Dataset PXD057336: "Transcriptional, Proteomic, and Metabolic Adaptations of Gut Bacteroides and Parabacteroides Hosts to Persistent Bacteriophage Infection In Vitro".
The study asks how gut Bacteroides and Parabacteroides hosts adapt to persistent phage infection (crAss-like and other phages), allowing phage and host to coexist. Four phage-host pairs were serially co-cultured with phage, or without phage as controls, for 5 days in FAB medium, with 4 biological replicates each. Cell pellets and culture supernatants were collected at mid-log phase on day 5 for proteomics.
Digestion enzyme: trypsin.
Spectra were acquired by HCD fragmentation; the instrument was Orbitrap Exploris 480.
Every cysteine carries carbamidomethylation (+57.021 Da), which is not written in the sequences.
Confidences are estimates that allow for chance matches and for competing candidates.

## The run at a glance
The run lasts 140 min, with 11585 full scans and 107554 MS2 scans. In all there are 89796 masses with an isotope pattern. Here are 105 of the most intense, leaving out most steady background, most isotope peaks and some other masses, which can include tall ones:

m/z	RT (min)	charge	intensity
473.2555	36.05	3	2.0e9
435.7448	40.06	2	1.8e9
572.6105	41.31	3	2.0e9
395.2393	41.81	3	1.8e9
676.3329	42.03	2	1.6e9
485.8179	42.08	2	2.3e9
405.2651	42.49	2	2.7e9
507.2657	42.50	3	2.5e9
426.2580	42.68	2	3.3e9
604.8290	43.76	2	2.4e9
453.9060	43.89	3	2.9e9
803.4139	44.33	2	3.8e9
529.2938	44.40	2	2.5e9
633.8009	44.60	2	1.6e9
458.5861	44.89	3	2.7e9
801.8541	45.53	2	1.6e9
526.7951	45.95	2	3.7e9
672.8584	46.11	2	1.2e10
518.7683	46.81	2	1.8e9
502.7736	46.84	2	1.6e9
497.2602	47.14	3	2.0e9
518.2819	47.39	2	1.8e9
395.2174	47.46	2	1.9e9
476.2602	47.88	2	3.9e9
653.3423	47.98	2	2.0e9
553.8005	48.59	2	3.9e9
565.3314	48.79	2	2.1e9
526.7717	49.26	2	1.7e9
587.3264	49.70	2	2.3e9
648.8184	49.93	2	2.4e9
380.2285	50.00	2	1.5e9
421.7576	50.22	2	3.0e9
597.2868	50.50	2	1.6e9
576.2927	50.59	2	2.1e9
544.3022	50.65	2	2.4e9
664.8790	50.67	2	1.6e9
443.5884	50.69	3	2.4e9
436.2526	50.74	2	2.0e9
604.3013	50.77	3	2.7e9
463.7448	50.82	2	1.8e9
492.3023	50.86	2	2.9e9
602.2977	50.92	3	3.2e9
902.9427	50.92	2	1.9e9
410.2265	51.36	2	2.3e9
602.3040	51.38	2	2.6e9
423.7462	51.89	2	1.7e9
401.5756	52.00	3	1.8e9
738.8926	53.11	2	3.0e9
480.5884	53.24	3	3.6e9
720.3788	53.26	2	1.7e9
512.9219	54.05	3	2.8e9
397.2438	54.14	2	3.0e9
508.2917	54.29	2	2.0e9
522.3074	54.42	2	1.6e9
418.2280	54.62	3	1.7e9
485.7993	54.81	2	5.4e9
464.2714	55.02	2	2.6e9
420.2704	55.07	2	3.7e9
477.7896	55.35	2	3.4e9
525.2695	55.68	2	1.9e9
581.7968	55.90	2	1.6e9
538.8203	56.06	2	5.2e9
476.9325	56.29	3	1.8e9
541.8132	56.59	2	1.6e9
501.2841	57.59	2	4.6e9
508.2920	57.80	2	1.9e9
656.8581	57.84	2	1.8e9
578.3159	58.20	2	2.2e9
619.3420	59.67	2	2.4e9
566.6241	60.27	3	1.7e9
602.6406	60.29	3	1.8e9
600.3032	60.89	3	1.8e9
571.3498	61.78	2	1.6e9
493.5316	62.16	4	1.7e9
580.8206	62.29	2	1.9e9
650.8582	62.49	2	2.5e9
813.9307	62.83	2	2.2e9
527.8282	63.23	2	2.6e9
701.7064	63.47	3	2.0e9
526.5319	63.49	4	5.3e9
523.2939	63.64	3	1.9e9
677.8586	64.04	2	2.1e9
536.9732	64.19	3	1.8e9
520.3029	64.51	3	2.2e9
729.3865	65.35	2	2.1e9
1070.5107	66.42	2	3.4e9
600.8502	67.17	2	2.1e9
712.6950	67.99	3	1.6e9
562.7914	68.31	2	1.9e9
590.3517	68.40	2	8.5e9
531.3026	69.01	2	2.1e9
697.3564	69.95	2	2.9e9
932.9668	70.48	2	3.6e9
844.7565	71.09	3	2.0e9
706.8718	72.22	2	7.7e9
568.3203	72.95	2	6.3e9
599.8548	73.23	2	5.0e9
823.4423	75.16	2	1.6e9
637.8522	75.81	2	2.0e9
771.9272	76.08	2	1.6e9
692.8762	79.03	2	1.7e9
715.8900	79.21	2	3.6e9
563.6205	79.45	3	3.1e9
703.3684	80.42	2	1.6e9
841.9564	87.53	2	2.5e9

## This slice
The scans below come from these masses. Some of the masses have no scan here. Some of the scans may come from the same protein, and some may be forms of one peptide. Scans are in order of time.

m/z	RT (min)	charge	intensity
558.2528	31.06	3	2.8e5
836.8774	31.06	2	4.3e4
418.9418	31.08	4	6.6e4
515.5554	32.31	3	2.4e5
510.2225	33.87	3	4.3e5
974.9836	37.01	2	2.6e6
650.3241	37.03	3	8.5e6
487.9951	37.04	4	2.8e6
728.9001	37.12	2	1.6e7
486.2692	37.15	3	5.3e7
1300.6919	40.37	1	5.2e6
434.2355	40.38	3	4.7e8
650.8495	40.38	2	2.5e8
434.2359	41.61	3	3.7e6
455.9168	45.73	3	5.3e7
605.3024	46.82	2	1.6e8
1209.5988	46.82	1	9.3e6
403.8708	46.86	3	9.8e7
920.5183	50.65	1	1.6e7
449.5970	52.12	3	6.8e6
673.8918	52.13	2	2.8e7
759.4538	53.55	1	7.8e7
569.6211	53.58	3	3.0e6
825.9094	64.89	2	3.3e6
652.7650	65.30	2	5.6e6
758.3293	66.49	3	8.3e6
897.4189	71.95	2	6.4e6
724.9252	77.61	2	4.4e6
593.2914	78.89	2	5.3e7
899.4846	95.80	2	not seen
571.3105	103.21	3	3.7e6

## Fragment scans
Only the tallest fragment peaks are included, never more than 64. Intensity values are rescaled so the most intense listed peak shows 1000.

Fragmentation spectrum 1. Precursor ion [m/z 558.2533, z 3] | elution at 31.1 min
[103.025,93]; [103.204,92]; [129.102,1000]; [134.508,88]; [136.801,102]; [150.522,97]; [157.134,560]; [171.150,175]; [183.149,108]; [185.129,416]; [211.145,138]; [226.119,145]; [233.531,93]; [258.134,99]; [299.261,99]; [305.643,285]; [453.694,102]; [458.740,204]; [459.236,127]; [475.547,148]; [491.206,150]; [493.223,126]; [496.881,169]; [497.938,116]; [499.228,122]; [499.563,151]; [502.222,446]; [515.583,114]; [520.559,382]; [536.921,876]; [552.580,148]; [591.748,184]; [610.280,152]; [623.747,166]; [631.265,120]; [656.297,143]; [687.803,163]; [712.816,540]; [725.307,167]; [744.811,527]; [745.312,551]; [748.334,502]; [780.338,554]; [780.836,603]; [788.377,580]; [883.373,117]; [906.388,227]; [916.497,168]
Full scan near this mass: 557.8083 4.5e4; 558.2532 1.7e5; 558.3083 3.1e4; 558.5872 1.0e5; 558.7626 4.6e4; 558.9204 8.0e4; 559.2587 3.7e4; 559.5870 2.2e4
Peptide: IANKDM(+15.99)TSADM(+15.99)CRK 0.99
Protein: Ketoacyl-ACP synthase III (DWX27_10315, A0A412P9D6, Bacteroides intestinalis)
Identified fragments:
ion	m/z
y1-H2O+	129.102
a2+	157.134
b2+	185.129
y4++	305.643
y12+++	496.881
y13+++	520.559
precursor-CH4SO+++	536.921
precursor-NH3+++	552.580
y10-CH4SO++	591.748
y4+	610.280
y10++	623.747
y11++	687.803
y12-CH4SO++	712.816
y5+	725.307
y12++	744.811
y12++ isotope	745.312
y13-CH4SO++	748.334
y13++	780.338
y13++ isotope	780.836
y7+	883.373

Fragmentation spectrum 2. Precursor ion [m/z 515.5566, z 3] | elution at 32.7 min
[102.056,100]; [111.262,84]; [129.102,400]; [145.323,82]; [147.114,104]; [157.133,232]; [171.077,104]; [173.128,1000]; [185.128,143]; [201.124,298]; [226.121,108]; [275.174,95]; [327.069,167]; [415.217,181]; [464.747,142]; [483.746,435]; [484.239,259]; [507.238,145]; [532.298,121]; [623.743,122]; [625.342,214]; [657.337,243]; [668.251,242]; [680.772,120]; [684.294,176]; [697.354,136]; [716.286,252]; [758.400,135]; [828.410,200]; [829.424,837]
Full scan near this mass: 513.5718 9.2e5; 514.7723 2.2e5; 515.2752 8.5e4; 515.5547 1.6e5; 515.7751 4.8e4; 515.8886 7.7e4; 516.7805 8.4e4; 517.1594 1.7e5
Against scan 1, this peptide measures about 128.09 Da lighter. The peaks in common include scan 1's b2+. Moved by the same mass, divided by the ion's charge: that scan's y11++ to 623.743 (y10++ here), y12++ to 680.772 (y11++ here), y13++ to 716.286 (y12++ here).
Peptide: IANKDM(+15.99)TSADM(+15.99)CR 0.90
Protein: Ketoacyl-ACP synthase III (DWX27_10315, A0A412P9D6, Bacteroides intestinalis)
Identified fragments:
ion	m/z
a2+	157.133
b2+	185.128
y10++	623.743
y5+	668.251
y11++	680.772
y12++	716.286

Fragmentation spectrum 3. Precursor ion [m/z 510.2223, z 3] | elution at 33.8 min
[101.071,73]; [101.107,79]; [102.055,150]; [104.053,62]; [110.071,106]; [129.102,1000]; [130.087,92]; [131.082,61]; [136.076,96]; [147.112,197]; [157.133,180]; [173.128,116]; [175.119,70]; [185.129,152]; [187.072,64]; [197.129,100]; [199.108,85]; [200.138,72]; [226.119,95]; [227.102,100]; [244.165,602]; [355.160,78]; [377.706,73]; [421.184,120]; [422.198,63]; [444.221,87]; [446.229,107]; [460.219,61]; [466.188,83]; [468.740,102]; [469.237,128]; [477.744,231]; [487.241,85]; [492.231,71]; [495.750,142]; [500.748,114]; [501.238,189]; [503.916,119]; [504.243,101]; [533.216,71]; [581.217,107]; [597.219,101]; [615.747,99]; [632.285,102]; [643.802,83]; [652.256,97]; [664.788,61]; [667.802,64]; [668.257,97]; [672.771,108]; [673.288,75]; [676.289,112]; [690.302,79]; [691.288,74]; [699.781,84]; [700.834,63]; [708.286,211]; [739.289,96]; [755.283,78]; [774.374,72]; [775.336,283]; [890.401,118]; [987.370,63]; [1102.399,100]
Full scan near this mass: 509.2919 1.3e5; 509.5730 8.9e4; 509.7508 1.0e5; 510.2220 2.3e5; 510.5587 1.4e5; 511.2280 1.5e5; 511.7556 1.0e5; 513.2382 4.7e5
Compared with scan 2, this peptide measures about 16.00 Da lighter. The peaks in common include scan 2's b2+. Shifted by that mass, divided by the ion's charge: that scan's y5+ to 652.256, y10++ to 615.747, y11++ to 672.771, y12++ to 708.286.
Peptide: IANKDM(+15.99)TSADMCR 0.95; alternatively IANKDMTSADM(+15.99)CR 0.05
The site of the modification is ambiguous.
Protein: Ketoacyl-ACP synthase III (DWX27_10315, A0A412P9D6, Bacteroides intestinalis)
Identified fragments under the best match:
ion	m/z
imm K	101.107
imm M	104.053
a2+	157.133
y1+	175.119
b2+	185.129
y3+	466.188
y4+	581.217
y10++	615.747
y5+	652.256
y11++	672.771
y12-CH4SO++	676.289
y12-NH3++	699.781
y12++	708.286
y6+	739.289
y8+	987.370
y9+	1102.399

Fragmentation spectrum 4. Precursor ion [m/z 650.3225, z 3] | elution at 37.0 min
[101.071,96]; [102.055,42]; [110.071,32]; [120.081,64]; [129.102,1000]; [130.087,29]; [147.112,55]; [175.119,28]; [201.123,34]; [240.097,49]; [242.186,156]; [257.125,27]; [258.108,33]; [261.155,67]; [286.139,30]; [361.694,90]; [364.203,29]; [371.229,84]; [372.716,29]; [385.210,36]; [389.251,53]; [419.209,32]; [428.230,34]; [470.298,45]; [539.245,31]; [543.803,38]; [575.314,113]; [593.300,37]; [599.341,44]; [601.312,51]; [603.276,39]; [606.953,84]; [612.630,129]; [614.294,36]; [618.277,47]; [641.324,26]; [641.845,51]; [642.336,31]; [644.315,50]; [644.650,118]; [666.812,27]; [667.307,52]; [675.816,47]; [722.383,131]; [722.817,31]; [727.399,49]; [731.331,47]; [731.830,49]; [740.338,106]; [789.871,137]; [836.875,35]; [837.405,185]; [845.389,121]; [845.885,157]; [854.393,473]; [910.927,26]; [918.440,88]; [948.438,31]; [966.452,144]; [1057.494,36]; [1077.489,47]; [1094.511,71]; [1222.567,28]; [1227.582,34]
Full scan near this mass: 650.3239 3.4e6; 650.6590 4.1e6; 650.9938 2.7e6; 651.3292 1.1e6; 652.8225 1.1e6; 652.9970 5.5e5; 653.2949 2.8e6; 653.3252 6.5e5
Peptide: LKEVEQQQEDFGEKNK 0.99
Protein: Glycoside hydrolase family 2 protein (EAJ06_08410, A0A4Q5HF49, Bacteroides intestinalis)
Identified fragments:
ion	m/z
imm Q	101.071
imm E	102.055
imm F	120.081
y1-H2O+	129.102
y1-NH3+	130.087
y1+	147.112
int. EQ-H2O	240.097
b2+	242.186
int. QQ	257.125
int. EQ	258.108
y2+	261.155
y6++	361.694
b6++	364.203
b3+	371.229
y3+	389.251
y7++	419.209
b7++	428.230
b4+	470.298
y9-NH3++	539.245
y5+	575.314
b5+	599.341
y10-NH3++	603.276
y15+++	612.630
b10++	614.294
precursor-H2O+++	644.315
precursor-NH3+++	644.650
y11-H2O++	666.812
y11-NH3++	667.307
y11++	675.816
y6+	722.383
b6+	727.399
y12-H2O++	731.331
y12-NH3++	731.830
y12++	740.338
y13++	789.871
y7+	837.405
y14-H2O++	845.389
y14-NH3++	845.885
y14++	854.393
y15++	918.440
y8-H2O+	948.438
y8+	966.452
y9-NH3+	1077.489
y9+	1094.511
y10+	1222.567
b10+	1227.582

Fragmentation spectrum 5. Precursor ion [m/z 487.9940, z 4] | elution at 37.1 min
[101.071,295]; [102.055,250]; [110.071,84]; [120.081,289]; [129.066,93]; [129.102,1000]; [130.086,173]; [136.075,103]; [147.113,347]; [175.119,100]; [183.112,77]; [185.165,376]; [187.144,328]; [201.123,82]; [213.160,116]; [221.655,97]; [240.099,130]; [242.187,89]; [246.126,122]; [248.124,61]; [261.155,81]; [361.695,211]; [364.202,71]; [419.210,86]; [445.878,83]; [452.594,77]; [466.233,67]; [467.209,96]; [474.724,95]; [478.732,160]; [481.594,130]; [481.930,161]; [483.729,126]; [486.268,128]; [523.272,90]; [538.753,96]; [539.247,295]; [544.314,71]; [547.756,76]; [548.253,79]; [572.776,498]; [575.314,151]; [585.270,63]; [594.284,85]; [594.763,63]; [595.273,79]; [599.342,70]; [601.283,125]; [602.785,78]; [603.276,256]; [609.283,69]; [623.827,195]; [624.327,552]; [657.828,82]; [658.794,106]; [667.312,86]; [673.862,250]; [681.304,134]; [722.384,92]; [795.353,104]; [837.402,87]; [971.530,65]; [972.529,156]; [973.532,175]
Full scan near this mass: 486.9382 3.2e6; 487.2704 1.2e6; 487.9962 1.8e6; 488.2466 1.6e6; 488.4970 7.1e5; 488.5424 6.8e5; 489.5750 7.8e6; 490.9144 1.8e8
The same neutral mass as scan 4, at another charge and at about the same time. Recurring here: scan 4's b6++, y1+, y2+, y5+, y6+, y6++, y7+ and y7++.
Peptide: LKEVEQQQEDFGEKNK 0.99
Protein: Glycoside hydrolase family 2 protein (EAJ06_08410, A0A4Q5HF49, Bacteroides intestinalis)
Identified fragments:
ion	m/z
imm Q	101.071
imm E	102.055
imm F	120.081
y1-H2O+	129.102
y1-NH3+	130.086
y1+	147.113
b2+	242.187
y2+	261.155
y6++	361.695
b6++	364.202
y7++	419.210
y8-H2O++	474.724
y8++	483.729
y9-H2O++	538.753
y9-NH3++	539.247
y9++	547.756
y9++ isotope	548.253
y5+	575.314
b5+	599.342
y10-H2O++	602.785
y10-NH3++	603.276
y6+	722.384
y7+	837.402

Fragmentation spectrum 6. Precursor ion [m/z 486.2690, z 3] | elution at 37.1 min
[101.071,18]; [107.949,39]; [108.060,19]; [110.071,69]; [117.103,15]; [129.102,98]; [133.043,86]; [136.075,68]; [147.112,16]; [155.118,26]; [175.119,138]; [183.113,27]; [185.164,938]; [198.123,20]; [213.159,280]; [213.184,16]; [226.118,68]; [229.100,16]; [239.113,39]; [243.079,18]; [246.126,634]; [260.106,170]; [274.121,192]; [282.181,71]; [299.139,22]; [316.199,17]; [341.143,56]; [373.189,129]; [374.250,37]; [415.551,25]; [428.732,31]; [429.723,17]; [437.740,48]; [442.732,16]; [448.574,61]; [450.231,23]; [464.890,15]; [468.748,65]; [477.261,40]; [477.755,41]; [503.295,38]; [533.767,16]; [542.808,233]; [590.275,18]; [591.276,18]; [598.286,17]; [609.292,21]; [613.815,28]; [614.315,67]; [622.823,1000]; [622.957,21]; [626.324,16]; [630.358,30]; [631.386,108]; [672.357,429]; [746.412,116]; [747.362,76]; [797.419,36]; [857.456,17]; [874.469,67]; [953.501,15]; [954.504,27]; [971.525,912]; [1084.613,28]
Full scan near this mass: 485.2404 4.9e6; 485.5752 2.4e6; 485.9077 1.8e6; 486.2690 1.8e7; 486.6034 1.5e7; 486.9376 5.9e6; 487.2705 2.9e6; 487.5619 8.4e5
Peptide: IVCIPQDKEAKR 0.99
Protein: Lipoprotein (BILFYP9_02675, A0A6N2VK33, Bacteroides intestinalis)
Identified fragments:
ion	m/z
imm Q	101.071
imm C(cam)	133.043
y1+	175.119
a2+	185.164
int. PQ-CO	198.123
b2+	213.159
int. PQ	226.118
int. CI-CO	246.126
int. VC	260.106
int. CI	274.121
y5++	316.199
int. PQD	341.143
b3+	373.189
y3+	374.250
y10+++	415.551
y7-H2O++	428.732
y7++	437.740
y11+++	448.574
b8-H2O++	468.748
y8-H2O++	477.261
b8++	477.755
y4+	503.295
b9-NH3++	533.767
y9++	542.808
y10-H2O++	613.815
y10-NH3++	614.315
y10++	622.823
y5+	631.386
y11++	672.357
y6+	746.412
y7+	874.469
b8+	954.504
y8+	971.525
y9+	1084.613

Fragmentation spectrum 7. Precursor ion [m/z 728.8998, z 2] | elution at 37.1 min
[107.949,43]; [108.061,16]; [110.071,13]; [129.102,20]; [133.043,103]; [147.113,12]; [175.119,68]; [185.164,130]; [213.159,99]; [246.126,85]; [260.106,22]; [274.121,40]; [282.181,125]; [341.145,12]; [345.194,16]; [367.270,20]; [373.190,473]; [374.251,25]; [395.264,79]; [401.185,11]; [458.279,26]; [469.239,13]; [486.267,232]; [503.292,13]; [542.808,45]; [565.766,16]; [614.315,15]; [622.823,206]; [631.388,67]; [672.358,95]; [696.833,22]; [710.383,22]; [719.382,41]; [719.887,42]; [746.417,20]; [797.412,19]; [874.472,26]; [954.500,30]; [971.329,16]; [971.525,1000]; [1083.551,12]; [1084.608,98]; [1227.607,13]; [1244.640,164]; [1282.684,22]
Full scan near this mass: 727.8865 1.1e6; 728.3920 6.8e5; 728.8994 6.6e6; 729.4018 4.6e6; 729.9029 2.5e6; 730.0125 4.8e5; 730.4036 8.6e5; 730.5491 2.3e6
The same neutral mass as scan 6, at another charge and at about the same time. Recurring here: scan 6's y5+, y6+, y7+, y8+, y9+, y9++, y10++ and y11++.
Peptide: IVCIPQDKEAKR 0.99
Protein: Lipoprotein (BILFYP9_02675, A0A6N2VK33, Bacteroides intestinalis)
Identified fragments:
ion	m/z
imm C(cam)	133.043
y1+	175.119
a2+	185.164
b2+	213.159
int. CI-CO	246.126
int. VC	260.106
int. CI	274.121
int. PQD	341.145
a3+	345.194
b3+	373.190
y3+	374.251
b8-NH3++	469.239
y4+	503.292
y9++	542.808
y10-NH3++	614.315
y10++	622.823
y5+	631.388
y11++	672.358
precursor-H2O++	719.887
y6+	746.417
y7+	874.472
b8+	954.500
y8+	971.525
b9+	1083.551
y9+	1084.608
y10-NH3+	1227.607
y10+	1244.640
b11+	1282.684

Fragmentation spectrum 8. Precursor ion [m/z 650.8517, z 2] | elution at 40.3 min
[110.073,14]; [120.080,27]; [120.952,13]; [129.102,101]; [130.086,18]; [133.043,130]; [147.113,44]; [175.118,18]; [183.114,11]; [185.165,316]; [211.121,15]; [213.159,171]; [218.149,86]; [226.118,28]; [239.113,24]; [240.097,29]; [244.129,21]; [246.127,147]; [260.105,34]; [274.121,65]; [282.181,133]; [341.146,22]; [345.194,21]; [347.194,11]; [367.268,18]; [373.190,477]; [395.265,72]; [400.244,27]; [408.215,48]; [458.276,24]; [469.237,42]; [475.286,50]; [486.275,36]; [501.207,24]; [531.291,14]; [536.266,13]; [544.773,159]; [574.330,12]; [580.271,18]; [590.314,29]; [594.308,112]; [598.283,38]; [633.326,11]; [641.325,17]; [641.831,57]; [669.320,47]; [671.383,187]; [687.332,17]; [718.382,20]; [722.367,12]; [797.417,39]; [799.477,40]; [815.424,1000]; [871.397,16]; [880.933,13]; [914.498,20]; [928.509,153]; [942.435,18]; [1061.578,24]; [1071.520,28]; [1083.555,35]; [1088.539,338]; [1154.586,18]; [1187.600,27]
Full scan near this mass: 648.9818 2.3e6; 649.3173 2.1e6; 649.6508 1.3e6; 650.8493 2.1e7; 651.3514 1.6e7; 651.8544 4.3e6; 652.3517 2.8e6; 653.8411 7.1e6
Relative to scan 7, the neutral mass is about 156.10 Da lighter. The peaks in common include that scan's b2+, b3+ and b9+. Shifted by that mass: that scan's y3+ to 218.149 (y2+ here), y4+ to 347.194 (y3+ here), y5+ to 475.286 (y4+ here), y6+ to 590.314 (y5+ here), y8+ to 815.424 (y7+ here).
Peptide: IVCIPQDKEAK 0.99
Protein: Lipoprotein (BILFYP9_02675, A0A6N2VK33, Bacteroides intestinalis)
Identified fragments:
ion	m/z
y1-H2O+	129.102
y1-NH3+	130.086
imm C(cam)	133.043
y1+	147.113
a2+	185.165
b2+	213.159
y2+	218.149
int. PQ	226.118
int. DK	244.129
int. CI-CO	246.127
int. VC	260.105
int. CI	274.121
int. PQD	341.146
a3+	345.194
y3+	347.194
b3+	373.190
y7++	408.215
a4+	458.276
int. PQDK	469.237
y4+	475.286
b4+	486.275
y9-NH3++	536.266
y9++	544.773
y5+	590.314
y10++	594.308
int. PQDKE	598.283
int. PQDKEA	669.320
y7-H2O+	797.417
y7+	815.424
y8+	928.509
y9-NH3+	1071.520
b9+	1083.555
y9+	1088.539
b10+	1154.586
y10+	1187.600

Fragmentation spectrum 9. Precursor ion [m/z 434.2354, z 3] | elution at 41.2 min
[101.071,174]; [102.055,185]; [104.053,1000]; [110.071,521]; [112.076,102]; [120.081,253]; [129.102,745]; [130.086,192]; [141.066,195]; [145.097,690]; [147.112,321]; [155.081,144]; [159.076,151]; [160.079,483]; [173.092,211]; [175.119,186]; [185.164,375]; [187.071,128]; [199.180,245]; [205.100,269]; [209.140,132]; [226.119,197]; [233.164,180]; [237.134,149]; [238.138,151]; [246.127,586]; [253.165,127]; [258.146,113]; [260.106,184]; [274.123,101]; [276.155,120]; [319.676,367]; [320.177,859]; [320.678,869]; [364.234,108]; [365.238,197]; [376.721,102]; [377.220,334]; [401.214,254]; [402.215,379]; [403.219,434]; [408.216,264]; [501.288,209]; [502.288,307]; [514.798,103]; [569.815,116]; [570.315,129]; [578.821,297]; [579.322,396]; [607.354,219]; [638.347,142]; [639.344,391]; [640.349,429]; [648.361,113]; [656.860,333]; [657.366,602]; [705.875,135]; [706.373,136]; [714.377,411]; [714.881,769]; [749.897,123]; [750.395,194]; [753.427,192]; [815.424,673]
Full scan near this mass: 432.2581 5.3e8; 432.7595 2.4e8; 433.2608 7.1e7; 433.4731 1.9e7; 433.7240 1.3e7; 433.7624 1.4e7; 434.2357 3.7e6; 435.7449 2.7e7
Same neutral mass as scan 8, at another charge. Shared peaks include that scan's y1+, y7+ and y7++.
Peptide: IVCIPQDKEAK 0.60
Protein: Lipoprotein (BILFYP9_02675, A0A6N2VK33, Bacteroides intestinalis), if the peptide is right
Identified fragments:
ion	m/z
imm Q	101.071
imm E	102.055
y1-H2O+	129.102
y1-NH3+	130.086
y1+	147.112
a2+	185.164
y7++	408.216
y7+	815.424

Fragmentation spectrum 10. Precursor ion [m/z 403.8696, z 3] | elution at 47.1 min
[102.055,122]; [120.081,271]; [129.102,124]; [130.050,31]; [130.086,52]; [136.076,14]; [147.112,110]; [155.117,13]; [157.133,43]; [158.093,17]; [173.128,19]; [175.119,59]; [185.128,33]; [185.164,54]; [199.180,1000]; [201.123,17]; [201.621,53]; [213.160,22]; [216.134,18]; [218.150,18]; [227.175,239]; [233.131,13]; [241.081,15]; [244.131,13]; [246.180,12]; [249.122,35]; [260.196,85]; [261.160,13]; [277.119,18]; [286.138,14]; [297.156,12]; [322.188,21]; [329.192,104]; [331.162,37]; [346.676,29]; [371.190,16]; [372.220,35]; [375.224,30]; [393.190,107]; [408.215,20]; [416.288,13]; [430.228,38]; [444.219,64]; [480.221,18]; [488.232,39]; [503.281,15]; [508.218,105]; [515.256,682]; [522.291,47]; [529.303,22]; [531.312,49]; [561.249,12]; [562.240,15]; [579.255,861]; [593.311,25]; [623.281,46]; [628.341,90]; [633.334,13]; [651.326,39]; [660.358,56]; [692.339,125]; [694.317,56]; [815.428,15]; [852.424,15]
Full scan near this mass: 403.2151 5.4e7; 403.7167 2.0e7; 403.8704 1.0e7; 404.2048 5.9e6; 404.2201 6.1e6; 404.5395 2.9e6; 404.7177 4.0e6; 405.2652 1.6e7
Peptide: SKDVEEFDIK 0.90
Protein: Lipoprotein (BILFYP9_02675, A0A6N2VK33, Bacteroides intestinalis)
Identified fragments:
ion	m/z
imm E	102.055
imm F	120.081
y1-H2O+	129.102
y1-NH3+	130.086
y1+	147.112
b2+	216.134
y2+	260.196
b3+	331.162
y3+	375.224
b4+	430.228
y4+	522.291
y5+	651.326
Likely co-fragmented peptide: LIADAM(+15.99)R [z=2] - y1+ 175.119, b2+ 227.175, y3+ 393.190, y4+ 508.218, y5+ 579.255, y6+ 692.339

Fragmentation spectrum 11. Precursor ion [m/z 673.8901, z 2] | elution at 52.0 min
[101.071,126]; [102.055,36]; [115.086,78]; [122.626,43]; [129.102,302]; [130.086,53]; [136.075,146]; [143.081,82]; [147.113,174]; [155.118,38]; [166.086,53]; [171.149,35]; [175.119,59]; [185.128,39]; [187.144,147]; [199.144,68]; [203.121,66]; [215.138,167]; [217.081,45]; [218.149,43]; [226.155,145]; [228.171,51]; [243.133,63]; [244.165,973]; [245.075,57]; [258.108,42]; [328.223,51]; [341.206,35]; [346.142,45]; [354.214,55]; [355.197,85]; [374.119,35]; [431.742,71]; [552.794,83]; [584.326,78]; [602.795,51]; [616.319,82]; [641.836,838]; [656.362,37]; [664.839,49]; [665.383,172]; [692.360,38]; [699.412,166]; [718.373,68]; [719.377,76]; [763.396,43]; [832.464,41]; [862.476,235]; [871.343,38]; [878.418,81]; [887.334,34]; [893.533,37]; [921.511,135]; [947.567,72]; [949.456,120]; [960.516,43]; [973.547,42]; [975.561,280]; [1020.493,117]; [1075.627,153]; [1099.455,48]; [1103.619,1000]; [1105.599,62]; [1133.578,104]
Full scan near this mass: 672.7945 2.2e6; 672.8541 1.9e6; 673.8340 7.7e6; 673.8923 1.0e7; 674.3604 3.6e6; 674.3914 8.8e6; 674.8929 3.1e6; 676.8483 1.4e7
Peptide: RTQITVYLQPK 0.99
Protein: Lipoprotein (BILFYP9_02675, A0A6N2VK33, Bacteroides intestinalis)
Identified fragments:
ion	m/z
imm Q	101.071
y1-H2O+	129.102
y1-NH3+	130.086
imm Y	136.075
y1+	147.113
int. IT-CO	187.144
int. IT	215.138
y2-H2O+	226.155
y2+	244.165
b6-H2O++	341.206
y3-H2O+	354.214
y3-NH3+	355.197
b7++	431.742
precursor-NH3++	665.383
b6+	699.412
b7+	862.476
a8+	947.567
b8+	975.561
a9+	1075.627
b9+	1103.619

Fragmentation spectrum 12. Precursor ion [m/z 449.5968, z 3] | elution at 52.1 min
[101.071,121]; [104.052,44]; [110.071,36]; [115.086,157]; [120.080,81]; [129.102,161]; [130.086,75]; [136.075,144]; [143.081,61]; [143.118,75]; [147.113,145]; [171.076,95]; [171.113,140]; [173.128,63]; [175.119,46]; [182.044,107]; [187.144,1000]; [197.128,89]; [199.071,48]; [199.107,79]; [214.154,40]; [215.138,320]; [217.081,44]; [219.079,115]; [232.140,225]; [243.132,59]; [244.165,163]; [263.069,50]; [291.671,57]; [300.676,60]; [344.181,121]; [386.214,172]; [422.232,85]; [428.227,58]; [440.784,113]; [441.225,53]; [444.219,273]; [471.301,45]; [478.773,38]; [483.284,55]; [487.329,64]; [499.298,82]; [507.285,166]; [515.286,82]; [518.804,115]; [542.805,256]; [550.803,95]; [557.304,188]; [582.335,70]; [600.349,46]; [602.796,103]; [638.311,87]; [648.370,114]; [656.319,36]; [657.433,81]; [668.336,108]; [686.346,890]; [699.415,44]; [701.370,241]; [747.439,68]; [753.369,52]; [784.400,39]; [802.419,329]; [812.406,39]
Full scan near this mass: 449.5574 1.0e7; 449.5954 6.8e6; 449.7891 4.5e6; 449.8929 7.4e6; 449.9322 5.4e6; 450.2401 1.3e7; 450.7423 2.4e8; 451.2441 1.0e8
Same neutral mass as scan 11, at another charge and at about the same time. Recurring here: that scan's b6+, y1+ and y2+.
Peptide: RTQITVYLQPK 0.90
Protein: Lipoprotein (BILFYP9_02675, A0A6N2VK33, Bacteroides intestinalis)
Identified fragments:
ion	m/z
imm Q	101.071
y1-H2O+	129.102
y1-NH3+	130.086
imm Y	136.075
y1+	147.113
y2+	244.165
b5-H2O++	291.671
b5++	300.676
b3+	386.214
a4+	471.301
b4+	499.298
b5-H2O+	582.335
b5+	600.349
y5+	648.370
b6+	699.415
y6+	747.439

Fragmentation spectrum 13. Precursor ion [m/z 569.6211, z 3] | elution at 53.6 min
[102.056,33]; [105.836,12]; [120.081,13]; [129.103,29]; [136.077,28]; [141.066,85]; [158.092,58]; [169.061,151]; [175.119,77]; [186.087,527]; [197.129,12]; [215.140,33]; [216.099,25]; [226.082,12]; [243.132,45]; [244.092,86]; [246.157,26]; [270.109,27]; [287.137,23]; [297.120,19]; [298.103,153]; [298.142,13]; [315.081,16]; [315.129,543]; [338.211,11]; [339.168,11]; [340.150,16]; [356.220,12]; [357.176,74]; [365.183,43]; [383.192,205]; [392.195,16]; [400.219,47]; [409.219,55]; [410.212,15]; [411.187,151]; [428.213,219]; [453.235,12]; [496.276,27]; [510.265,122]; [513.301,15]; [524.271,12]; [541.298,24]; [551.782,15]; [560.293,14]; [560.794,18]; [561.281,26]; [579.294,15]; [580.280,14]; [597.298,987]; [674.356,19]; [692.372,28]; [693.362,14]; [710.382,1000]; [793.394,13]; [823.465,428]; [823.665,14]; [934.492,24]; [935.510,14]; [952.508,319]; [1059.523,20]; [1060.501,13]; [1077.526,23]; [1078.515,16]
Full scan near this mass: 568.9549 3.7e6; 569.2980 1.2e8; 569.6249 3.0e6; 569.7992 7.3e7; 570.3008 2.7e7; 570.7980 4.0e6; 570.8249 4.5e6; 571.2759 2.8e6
Peptide: unassigned
Several fragments fit a peptide of similar m/z: ANELISTYAR [z=2] - y1+ 175.119, b2+ 186.087, y2+ 246.157, b3+ 315.129, y3+ 409.219, b4+ 428.213, y4+ 510.265, b5+ 541.298, y5+ 597.298, y6+ 710.382, y7+ 823.465, y8+ 952.508

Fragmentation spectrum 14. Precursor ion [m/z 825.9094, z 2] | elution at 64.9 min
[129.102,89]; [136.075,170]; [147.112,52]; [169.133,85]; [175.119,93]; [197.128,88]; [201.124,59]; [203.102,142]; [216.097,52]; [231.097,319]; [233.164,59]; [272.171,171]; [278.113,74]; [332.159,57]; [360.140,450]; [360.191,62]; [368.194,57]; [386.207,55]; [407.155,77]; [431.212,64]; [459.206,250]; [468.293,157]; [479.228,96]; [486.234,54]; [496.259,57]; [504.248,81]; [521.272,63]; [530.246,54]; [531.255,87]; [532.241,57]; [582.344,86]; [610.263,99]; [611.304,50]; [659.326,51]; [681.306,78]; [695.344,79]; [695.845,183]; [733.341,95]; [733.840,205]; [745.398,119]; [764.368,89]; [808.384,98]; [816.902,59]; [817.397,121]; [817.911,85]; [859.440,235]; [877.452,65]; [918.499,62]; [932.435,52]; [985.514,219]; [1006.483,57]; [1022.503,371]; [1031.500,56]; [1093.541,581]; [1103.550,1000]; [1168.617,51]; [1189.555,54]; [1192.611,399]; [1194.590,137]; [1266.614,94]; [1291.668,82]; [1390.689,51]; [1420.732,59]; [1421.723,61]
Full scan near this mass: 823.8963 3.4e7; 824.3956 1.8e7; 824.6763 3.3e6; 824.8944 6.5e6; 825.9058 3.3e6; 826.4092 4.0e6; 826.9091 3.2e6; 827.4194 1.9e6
Peptide: TEEVVAYNYNPVPR 0.99
Protein: Anaerobic ribonucleoside-triphosphate reductase-activating protein (nrdG, A0A412Y2L1, Bacteroides intestinalis)
Identified fragments:
ion	m/z
imm Y	136.075
int. PV-CO	169.133
y1+	175.119
int. PV	197.128
a2+	203.102
b2+	231.097
y2+	272.171
int. YN	278.113
b3+	360.140
a4+	431.212
b4+	459.206
y4+	468.293
b6-H2O+	611.304
y6+	745.398
precursor-H2O++	816.902
precursor-NH3++	817.397
y7+	859.440
y8+	1022.503
y9+	1093.541
y10+	1192.611
y11+	1291.668
y12+	1420.732

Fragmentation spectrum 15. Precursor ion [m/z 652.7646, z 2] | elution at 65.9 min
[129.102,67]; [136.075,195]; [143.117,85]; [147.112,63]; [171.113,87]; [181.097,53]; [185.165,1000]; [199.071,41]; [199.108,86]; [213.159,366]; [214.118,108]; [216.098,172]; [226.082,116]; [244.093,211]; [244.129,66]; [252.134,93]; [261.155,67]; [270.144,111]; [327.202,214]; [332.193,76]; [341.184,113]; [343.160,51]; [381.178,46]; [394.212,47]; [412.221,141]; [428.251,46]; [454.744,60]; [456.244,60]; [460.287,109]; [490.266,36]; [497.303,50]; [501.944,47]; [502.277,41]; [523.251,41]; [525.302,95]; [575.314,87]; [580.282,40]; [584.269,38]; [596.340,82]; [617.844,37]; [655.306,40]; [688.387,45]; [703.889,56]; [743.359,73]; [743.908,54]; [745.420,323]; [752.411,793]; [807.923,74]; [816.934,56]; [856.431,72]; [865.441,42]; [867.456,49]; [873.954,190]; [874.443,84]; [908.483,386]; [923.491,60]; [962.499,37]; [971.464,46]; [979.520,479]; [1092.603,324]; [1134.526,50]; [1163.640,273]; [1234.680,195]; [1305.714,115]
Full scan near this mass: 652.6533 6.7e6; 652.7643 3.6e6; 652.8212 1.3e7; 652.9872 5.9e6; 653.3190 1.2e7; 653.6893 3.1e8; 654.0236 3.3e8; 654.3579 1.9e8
Peptide: unknown
Several fragments fit a peptide of similar m/z: IVNEPTAAALAYGIDKANK [z=3] - y1+ 147.112, b2+ 213.159, y2+ 261.155, b3+ 327.202, y3+ 332.193, b4+ 456.244, y4+ 460.287, y5+ 575.314, y7+ 745.420, b9+ 867.456, y8+ 908.483, y9+ 979.520, y10+ 1092.603, y11+ 1163.640, y12+ 1234.680, y13+ 1305.714

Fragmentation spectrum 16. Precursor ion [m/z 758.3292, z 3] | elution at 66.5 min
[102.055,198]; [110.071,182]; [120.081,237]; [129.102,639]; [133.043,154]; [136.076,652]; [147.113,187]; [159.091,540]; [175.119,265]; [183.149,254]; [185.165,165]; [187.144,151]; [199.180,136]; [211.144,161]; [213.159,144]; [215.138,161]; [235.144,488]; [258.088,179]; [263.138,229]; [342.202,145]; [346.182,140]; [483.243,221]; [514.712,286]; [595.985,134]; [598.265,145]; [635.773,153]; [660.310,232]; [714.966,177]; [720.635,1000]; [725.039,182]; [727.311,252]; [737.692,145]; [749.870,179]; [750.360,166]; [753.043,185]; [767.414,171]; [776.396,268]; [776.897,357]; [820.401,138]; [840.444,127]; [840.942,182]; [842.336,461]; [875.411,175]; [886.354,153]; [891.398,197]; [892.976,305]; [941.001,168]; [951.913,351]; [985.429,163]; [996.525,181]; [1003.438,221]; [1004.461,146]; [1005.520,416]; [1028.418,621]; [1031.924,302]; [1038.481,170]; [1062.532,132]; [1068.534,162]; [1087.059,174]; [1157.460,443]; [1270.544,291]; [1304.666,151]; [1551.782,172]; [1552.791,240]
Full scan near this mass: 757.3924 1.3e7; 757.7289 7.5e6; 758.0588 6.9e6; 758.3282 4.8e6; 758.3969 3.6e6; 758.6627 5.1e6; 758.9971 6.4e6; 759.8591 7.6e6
Peptide: LPCSEETSVLEWDEDHNGR 0.99
Protein: Ketoacyl-ACP synthase III (DWX27_10315, A0A412P9D6, Bacteroides intestinalis)
Identified fragments:
ion	m/z
imm E	102.055
imm H	110.071
imm C(cam)	133.043
imm W	159.091
y1+	175.119
a2+	183.149
b2+	211.144
int. VLE	342.202
y3+	346.182
y4+	483.243
y8++	514.712
y5+	598.265
y10++	635.773
y18+++	720.635
y6+	727.311
y7+	842.336
b8-H2O+	886.354
y16++	951.913
b9-H2O+	985.429
b9+	1003.438
y8+	1028.418
y17++	1031.924
y9+	1157.460
y10+	1270.544

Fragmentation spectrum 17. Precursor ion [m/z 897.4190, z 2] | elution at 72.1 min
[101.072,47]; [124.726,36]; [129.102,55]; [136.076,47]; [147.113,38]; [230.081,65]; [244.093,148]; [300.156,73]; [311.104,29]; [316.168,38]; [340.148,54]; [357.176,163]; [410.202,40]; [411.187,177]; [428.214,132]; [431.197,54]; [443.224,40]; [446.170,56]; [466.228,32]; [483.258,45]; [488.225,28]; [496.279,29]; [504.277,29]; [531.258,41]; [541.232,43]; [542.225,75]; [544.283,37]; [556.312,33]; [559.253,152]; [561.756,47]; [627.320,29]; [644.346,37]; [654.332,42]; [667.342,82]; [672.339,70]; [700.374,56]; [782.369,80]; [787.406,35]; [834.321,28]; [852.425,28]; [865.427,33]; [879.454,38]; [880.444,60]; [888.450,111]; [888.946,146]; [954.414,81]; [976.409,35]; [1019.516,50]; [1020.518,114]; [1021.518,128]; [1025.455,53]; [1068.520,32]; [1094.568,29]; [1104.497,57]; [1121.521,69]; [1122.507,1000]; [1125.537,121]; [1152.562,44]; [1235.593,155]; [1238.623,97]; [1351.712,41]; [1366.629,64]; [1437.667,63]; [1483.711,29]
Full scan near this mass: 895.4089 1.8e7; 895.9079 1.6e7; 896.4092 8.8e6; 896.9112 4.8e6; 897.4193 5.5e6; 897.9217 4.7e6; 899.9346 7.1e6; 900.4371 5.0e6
Peptide: LGMEIQPKDM(+15.99)TEEEK 0.75
Protein: alpha-galactosidase (GAZ26_23340, A0A7J5QKQ8, Bacteroides xylanisolvens), if the peptide is right
Identified fragments:
ion	m/z
imm Q	101.072
y1-H2O+	129.102
y1+	147.113
b4+	431.197
b5+	544.283
y9++	561.756
a6+	644.346
b6-H2O+	654.332
b6+	672.339
precursor-CH4SO++	865.427
y8+	1025.455
y9-H2O+	1104.497
y9+	1122.507

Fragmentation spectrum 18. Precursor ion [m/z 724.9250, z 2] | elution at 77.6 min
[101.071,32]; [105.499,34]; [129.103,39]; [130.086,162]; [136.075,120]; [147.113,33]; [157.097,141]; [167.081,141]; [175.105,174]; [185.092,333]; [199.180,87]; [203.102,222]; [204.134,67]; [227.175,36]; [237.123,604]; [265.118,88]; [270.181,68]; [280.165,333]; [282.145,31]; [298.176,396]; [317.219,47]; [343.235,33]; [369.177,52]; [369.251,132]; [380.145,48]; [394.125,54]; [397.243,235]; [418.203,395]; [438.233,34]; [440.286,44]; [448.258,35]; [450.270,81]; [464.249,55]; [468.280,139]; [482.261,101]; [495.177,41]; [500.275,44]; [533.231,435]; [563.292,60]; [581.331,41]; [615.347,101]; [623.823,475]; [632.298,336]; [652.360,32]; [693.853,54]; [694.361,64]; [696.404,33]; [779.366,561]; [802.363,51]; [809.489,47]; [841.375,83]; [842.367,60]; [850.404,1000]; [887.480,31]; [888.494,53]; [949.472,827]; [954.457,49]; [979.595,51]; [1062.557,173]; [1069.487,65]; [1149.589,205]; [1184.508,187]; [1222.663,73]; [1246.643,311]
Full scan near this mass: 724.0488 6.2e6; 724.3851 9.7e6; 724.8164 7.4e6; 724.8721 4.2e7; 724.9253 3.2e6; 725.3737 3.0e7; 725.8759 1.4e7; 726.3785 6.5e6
Peptide: ILGDAGILANPAPVK 0.90
Protein: Glycoside hydrolase family 2 protein (EAJ06_08410, A0A4Q5HF49, Bacteroides intestinalis)
Identified fragments:
ion	m/z
y1-H2O+	129.103
y1-NH3+	130.086
y1+	147.113
a2+	199.180
b2+	227.175
y3+	343.235
y4-NH3+	397.243
y7+	696.404
y8+	809.489
y10+	979.595
Likely co-fragmented peptide: TTPSIVAFVDGGER [z=2] - b2+ 203.102, y4+ 418.203, b5+ 500.275, y5+ 533.231, y6+ 632.298, y7+ 779.366, y8+ 850.404, y9+ 949.472, y10+ 1062.557, y11+ 1149.589, y12+ 1246.643

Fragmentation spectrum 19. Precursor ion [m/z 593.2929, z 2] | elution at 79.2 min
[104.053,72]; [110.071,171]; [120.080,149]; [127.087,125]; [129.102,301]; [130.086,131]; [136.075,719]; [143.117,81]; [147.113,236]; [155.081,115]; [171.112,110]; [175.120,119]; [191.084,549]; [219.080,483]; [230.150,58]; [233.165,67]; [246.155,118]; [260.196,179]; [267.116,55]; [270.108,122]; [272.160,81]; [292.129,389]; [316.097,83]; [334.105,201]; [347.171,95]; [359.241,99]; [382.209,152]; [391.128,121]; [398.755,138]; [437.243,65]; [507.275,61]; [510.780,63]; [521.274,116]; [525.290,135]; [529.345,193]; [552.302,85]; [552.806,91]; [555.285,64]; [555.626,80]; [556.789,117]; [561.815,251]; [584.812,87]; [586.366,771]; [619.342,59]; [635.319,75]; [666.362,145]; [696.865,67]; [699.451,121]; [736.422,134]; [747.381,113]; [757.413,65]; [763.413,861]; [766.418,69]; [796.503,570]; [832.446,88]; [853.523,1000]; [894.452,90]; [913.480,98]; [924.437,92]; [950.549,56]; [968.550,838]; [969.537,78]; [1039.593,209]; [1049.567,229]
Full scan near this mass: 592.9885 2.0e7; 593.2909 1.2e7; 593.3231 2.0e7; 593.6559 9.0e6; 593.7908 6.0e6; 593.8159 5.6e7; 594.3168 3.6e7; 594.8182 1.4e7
Peptide: AGYMPPFFQK 0.90
Protein: Glutamate/gamma-aminobutyrate antiporter (gadC, A0A6N2W0L8, Bacteroides intestinalis)
Identified fragments:
ion	m/z
imm M	104.053
imm F	120.080
y1-H2O+	129.102
y1-NH3+	130.086
imm Y	136.075
y1+	147.113
b3+	292.129
y6++	382.209
y5+	666.362
y6+	763.413
y7+	894.452
Likely co-fragmented peptide: M(+15.99)ADGPLGGLLAR [z=2] - y1+ 175.120, b2+ 219.080, y2+ 246.155, b3+ 334.105, y3+ 359.241, b4+ 391.128, y5+ 529.345, y6+ 586.366, y7+ 699.451, y8+ 796.503, y9+ 853.523, y10+ 968.550, y11+ 1039.593

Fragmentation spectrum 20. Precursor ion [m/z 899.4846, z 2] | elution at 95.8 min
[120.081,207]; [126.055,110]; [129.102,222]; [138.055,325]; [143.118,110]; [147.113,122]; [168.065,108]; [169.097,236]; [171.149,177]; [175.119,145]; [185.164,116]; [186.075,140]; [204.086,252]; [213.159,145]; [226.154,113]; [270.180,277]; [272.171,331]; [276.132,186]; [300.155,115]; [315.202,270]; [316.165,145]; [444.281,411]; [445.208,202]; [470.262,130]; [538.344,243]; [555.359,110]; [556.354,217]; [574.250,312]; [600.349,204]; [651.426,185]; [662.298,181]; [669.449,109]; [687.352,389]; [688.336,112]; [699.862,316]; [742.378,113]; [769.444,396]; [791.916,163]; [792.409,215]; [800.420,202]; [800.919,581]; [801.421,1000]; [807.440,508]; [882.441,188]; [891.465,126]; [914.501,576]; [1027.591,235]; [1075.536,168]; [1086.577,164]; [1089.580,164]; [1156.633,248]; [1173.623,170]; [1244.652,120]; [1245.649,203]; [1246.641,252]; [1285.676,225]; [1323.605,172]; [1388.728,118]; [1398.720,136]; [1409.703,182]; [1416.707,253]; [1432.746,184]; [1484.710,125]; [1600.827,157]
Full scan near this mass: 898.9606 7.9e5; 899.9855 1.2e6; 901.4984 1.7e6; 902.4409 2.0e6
Peptide: AVGELAYPATIAPPYHK 0.55
Protein: RagB/SusD family nutrient uptake outer membrane protein (GAN75_11795, A0A7J5K0H8, Bacteroides thetaiotaomicron), if the peptide is right
Identified fragments:
ion	m/z
y1-H2O+	129.102
a2+	143.118
y1+	147.113
b5+	470.262
b8+	801.421
b11+	1086.577

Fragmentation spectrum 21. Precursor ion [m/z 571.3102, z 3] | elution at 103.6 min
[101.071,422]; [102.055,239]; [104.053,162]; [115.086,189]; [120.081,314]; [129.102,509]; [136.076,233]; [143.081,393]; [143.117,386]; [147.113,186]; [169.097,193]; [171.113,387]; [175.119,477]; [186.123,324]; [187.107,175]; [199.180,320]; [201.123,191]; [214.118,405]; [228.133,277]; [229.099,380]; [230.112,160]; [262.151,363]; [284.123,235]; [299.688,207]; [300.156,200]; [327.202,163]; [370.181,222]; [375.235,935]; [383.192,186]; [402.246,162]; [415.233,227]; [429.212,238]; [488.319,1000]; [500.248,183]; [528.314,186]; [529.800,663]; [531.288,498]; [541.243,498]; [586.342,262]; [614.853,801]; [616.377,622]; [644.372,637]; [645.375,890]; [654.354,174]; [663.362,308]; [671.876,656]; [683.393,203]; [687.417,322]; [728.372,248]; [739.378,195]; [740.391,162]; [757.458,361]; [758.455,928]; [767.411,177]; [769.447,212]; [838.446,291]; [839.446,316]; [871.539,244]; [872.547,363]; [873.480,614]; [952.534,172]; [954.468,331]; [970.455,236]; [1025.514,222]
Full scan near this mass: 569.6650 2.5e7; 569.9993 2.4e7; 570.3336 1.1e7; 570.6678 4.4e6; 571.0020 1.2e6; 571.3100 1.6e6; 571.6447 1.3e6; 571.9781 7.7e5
Peptide: no peptide assigned

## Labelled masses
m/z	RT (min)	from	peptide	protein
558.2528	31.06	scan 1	IANKDM(+15.99)TSADM(+15.99)CRK	Ketoacyl-ACP synthase III (A0A412P9D6)
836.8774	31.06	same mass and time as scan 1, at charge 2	IANKDM(+15.99)TSADM(+15.99)CRK	Ketoacyl-ACP synthase III (A0A412P9D6)
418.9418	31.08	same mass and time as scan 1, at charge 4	IANKDM(+15.99)TSADM(+15.99)CRK	Ketoacyl-ACP synthase III (A0A412P9D6)
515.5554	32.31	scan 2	IANKDM(+15.99)TSADM(+15.99)CR	Ketoacyl-ACP synthase III (A0A412P9D6)
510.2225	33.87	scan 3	IANKDM(+15.99)TSADMCR (site uncertain)	Ketoacyl-ACP synthase III (A0A412P9D6)
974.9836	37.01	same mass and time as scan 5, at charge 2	LKEVEQQQEDFGEKNK	Glycoside hydrolase family 2 protein (A0A4Q5HF49)
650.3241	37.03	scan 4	LKEVEQQQEDFGEKNK	Glycoside hydrolase family 2 protein (A0A4Q5HF49)
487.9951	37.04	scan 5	LKEVEQQQEDFGEKNK	Glycoside hydrolase family 2 protein (A0A4Q5HF49)
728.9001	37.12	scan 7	IVCIPQDKEAKR	Lipoprotein (A0A6N2VK33)
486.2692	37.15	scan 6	IVCIPQDKEAKR	Lipoprotein (A0A6N2VK33)
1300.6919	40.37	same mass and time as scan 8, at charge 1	IVCIPQDKEAK	Lipoprotein (A0A6N2VK33)
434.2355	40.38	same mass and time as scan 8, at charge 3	IVCIPQDKEAK	Lipoprotein (A0A6N2VK33)
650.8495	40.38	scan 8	IVCIPQDKEAK	Lipoprotein (A0A6N2VK33)
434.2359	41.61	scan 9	IVCIPQDKEAK (uncertain)	Lipoprotein (A0A6N2VK33), if the peptide is right
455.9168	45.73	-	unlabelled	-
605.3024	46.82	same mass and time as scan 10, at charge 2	SKDVEEFDIK	Lipoprotein (A0A6N2VK33)
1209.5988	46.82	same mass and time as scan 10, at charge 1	SKDVEEFDIK	Lipoprotein (A0A6N2VK33)
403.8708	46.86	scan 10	SKDVEEFDIK	Lipoprotein (A0A6N2VK33)
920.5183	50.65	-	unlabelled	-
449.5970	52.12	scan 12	RTQITVYLQPK	Lipoprotein (A0A6N2VK33)
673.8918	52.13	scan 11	RTQITVYLQPK	Lipoprotein (A0A6N2VK33)
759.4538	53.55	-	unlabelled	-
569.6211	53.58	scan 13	unlabelled	-
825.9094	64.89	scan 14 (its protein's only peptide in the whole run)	TEEVVAYNYNPVPR	nrdG (rests on one peptide)
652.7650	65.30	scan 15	unlabelled	-
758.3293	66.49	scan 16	LPCSEETSVLEWDEDHNGR	Ketoacyl-ACP synthase III (A0A412P9D6)
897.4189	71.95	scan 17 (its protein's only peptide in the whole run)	LGMEIQPKDM(+15.99)TEEEK (uncertain)	alpha-galactosidase (A0A7J5QKQ8), if the peptide is right (rests on one peptide)
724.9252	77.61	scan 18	ILGDAGILANPAPVK	Glycoside hydrolase family 2 protein (A0A4Q5HF49)
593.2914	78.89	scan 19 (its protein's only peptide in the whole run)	AGYMPPFFQK	gadC (rests on one peptide)
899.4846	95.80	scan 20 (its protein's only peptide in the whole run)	AVGELAYPATIAPPYHK (uncertain)	RagB/SusD family nutrient uptake outer membrane protein (A0A7J5K0H8), if the peptide is right (rests on one peptide)
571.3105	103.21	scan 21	unlabelled	-

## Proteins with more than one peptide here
- Scans 1, 2, 3 and 16: 3 peptides of Ketoacyl-ACP synthase III (DWX27_10315, A0A412P9D6, Bacteroides intestinalis). These scans cover residues 50-63 and 203-221 of its 347 residues.
- Scans 4, 5 and 18: 2 peptides of Glycoside hydrolase family 2 protein (EAJ06_08410, A0A4Q5HF49, Bacteroides intestinalis). These scans cover residues 773-787 and 877-892 of its 892 residues.
- Scans 6, 7, 8, 10, 11 and 12: 4 peptides of Lipoprotein (BILFYP9_02675, A0A6N2VK33, Bacteroides intestinalis). These scans cover residues 47-56 and 118-139 of its 139 residues. Scan 9 may belong here too.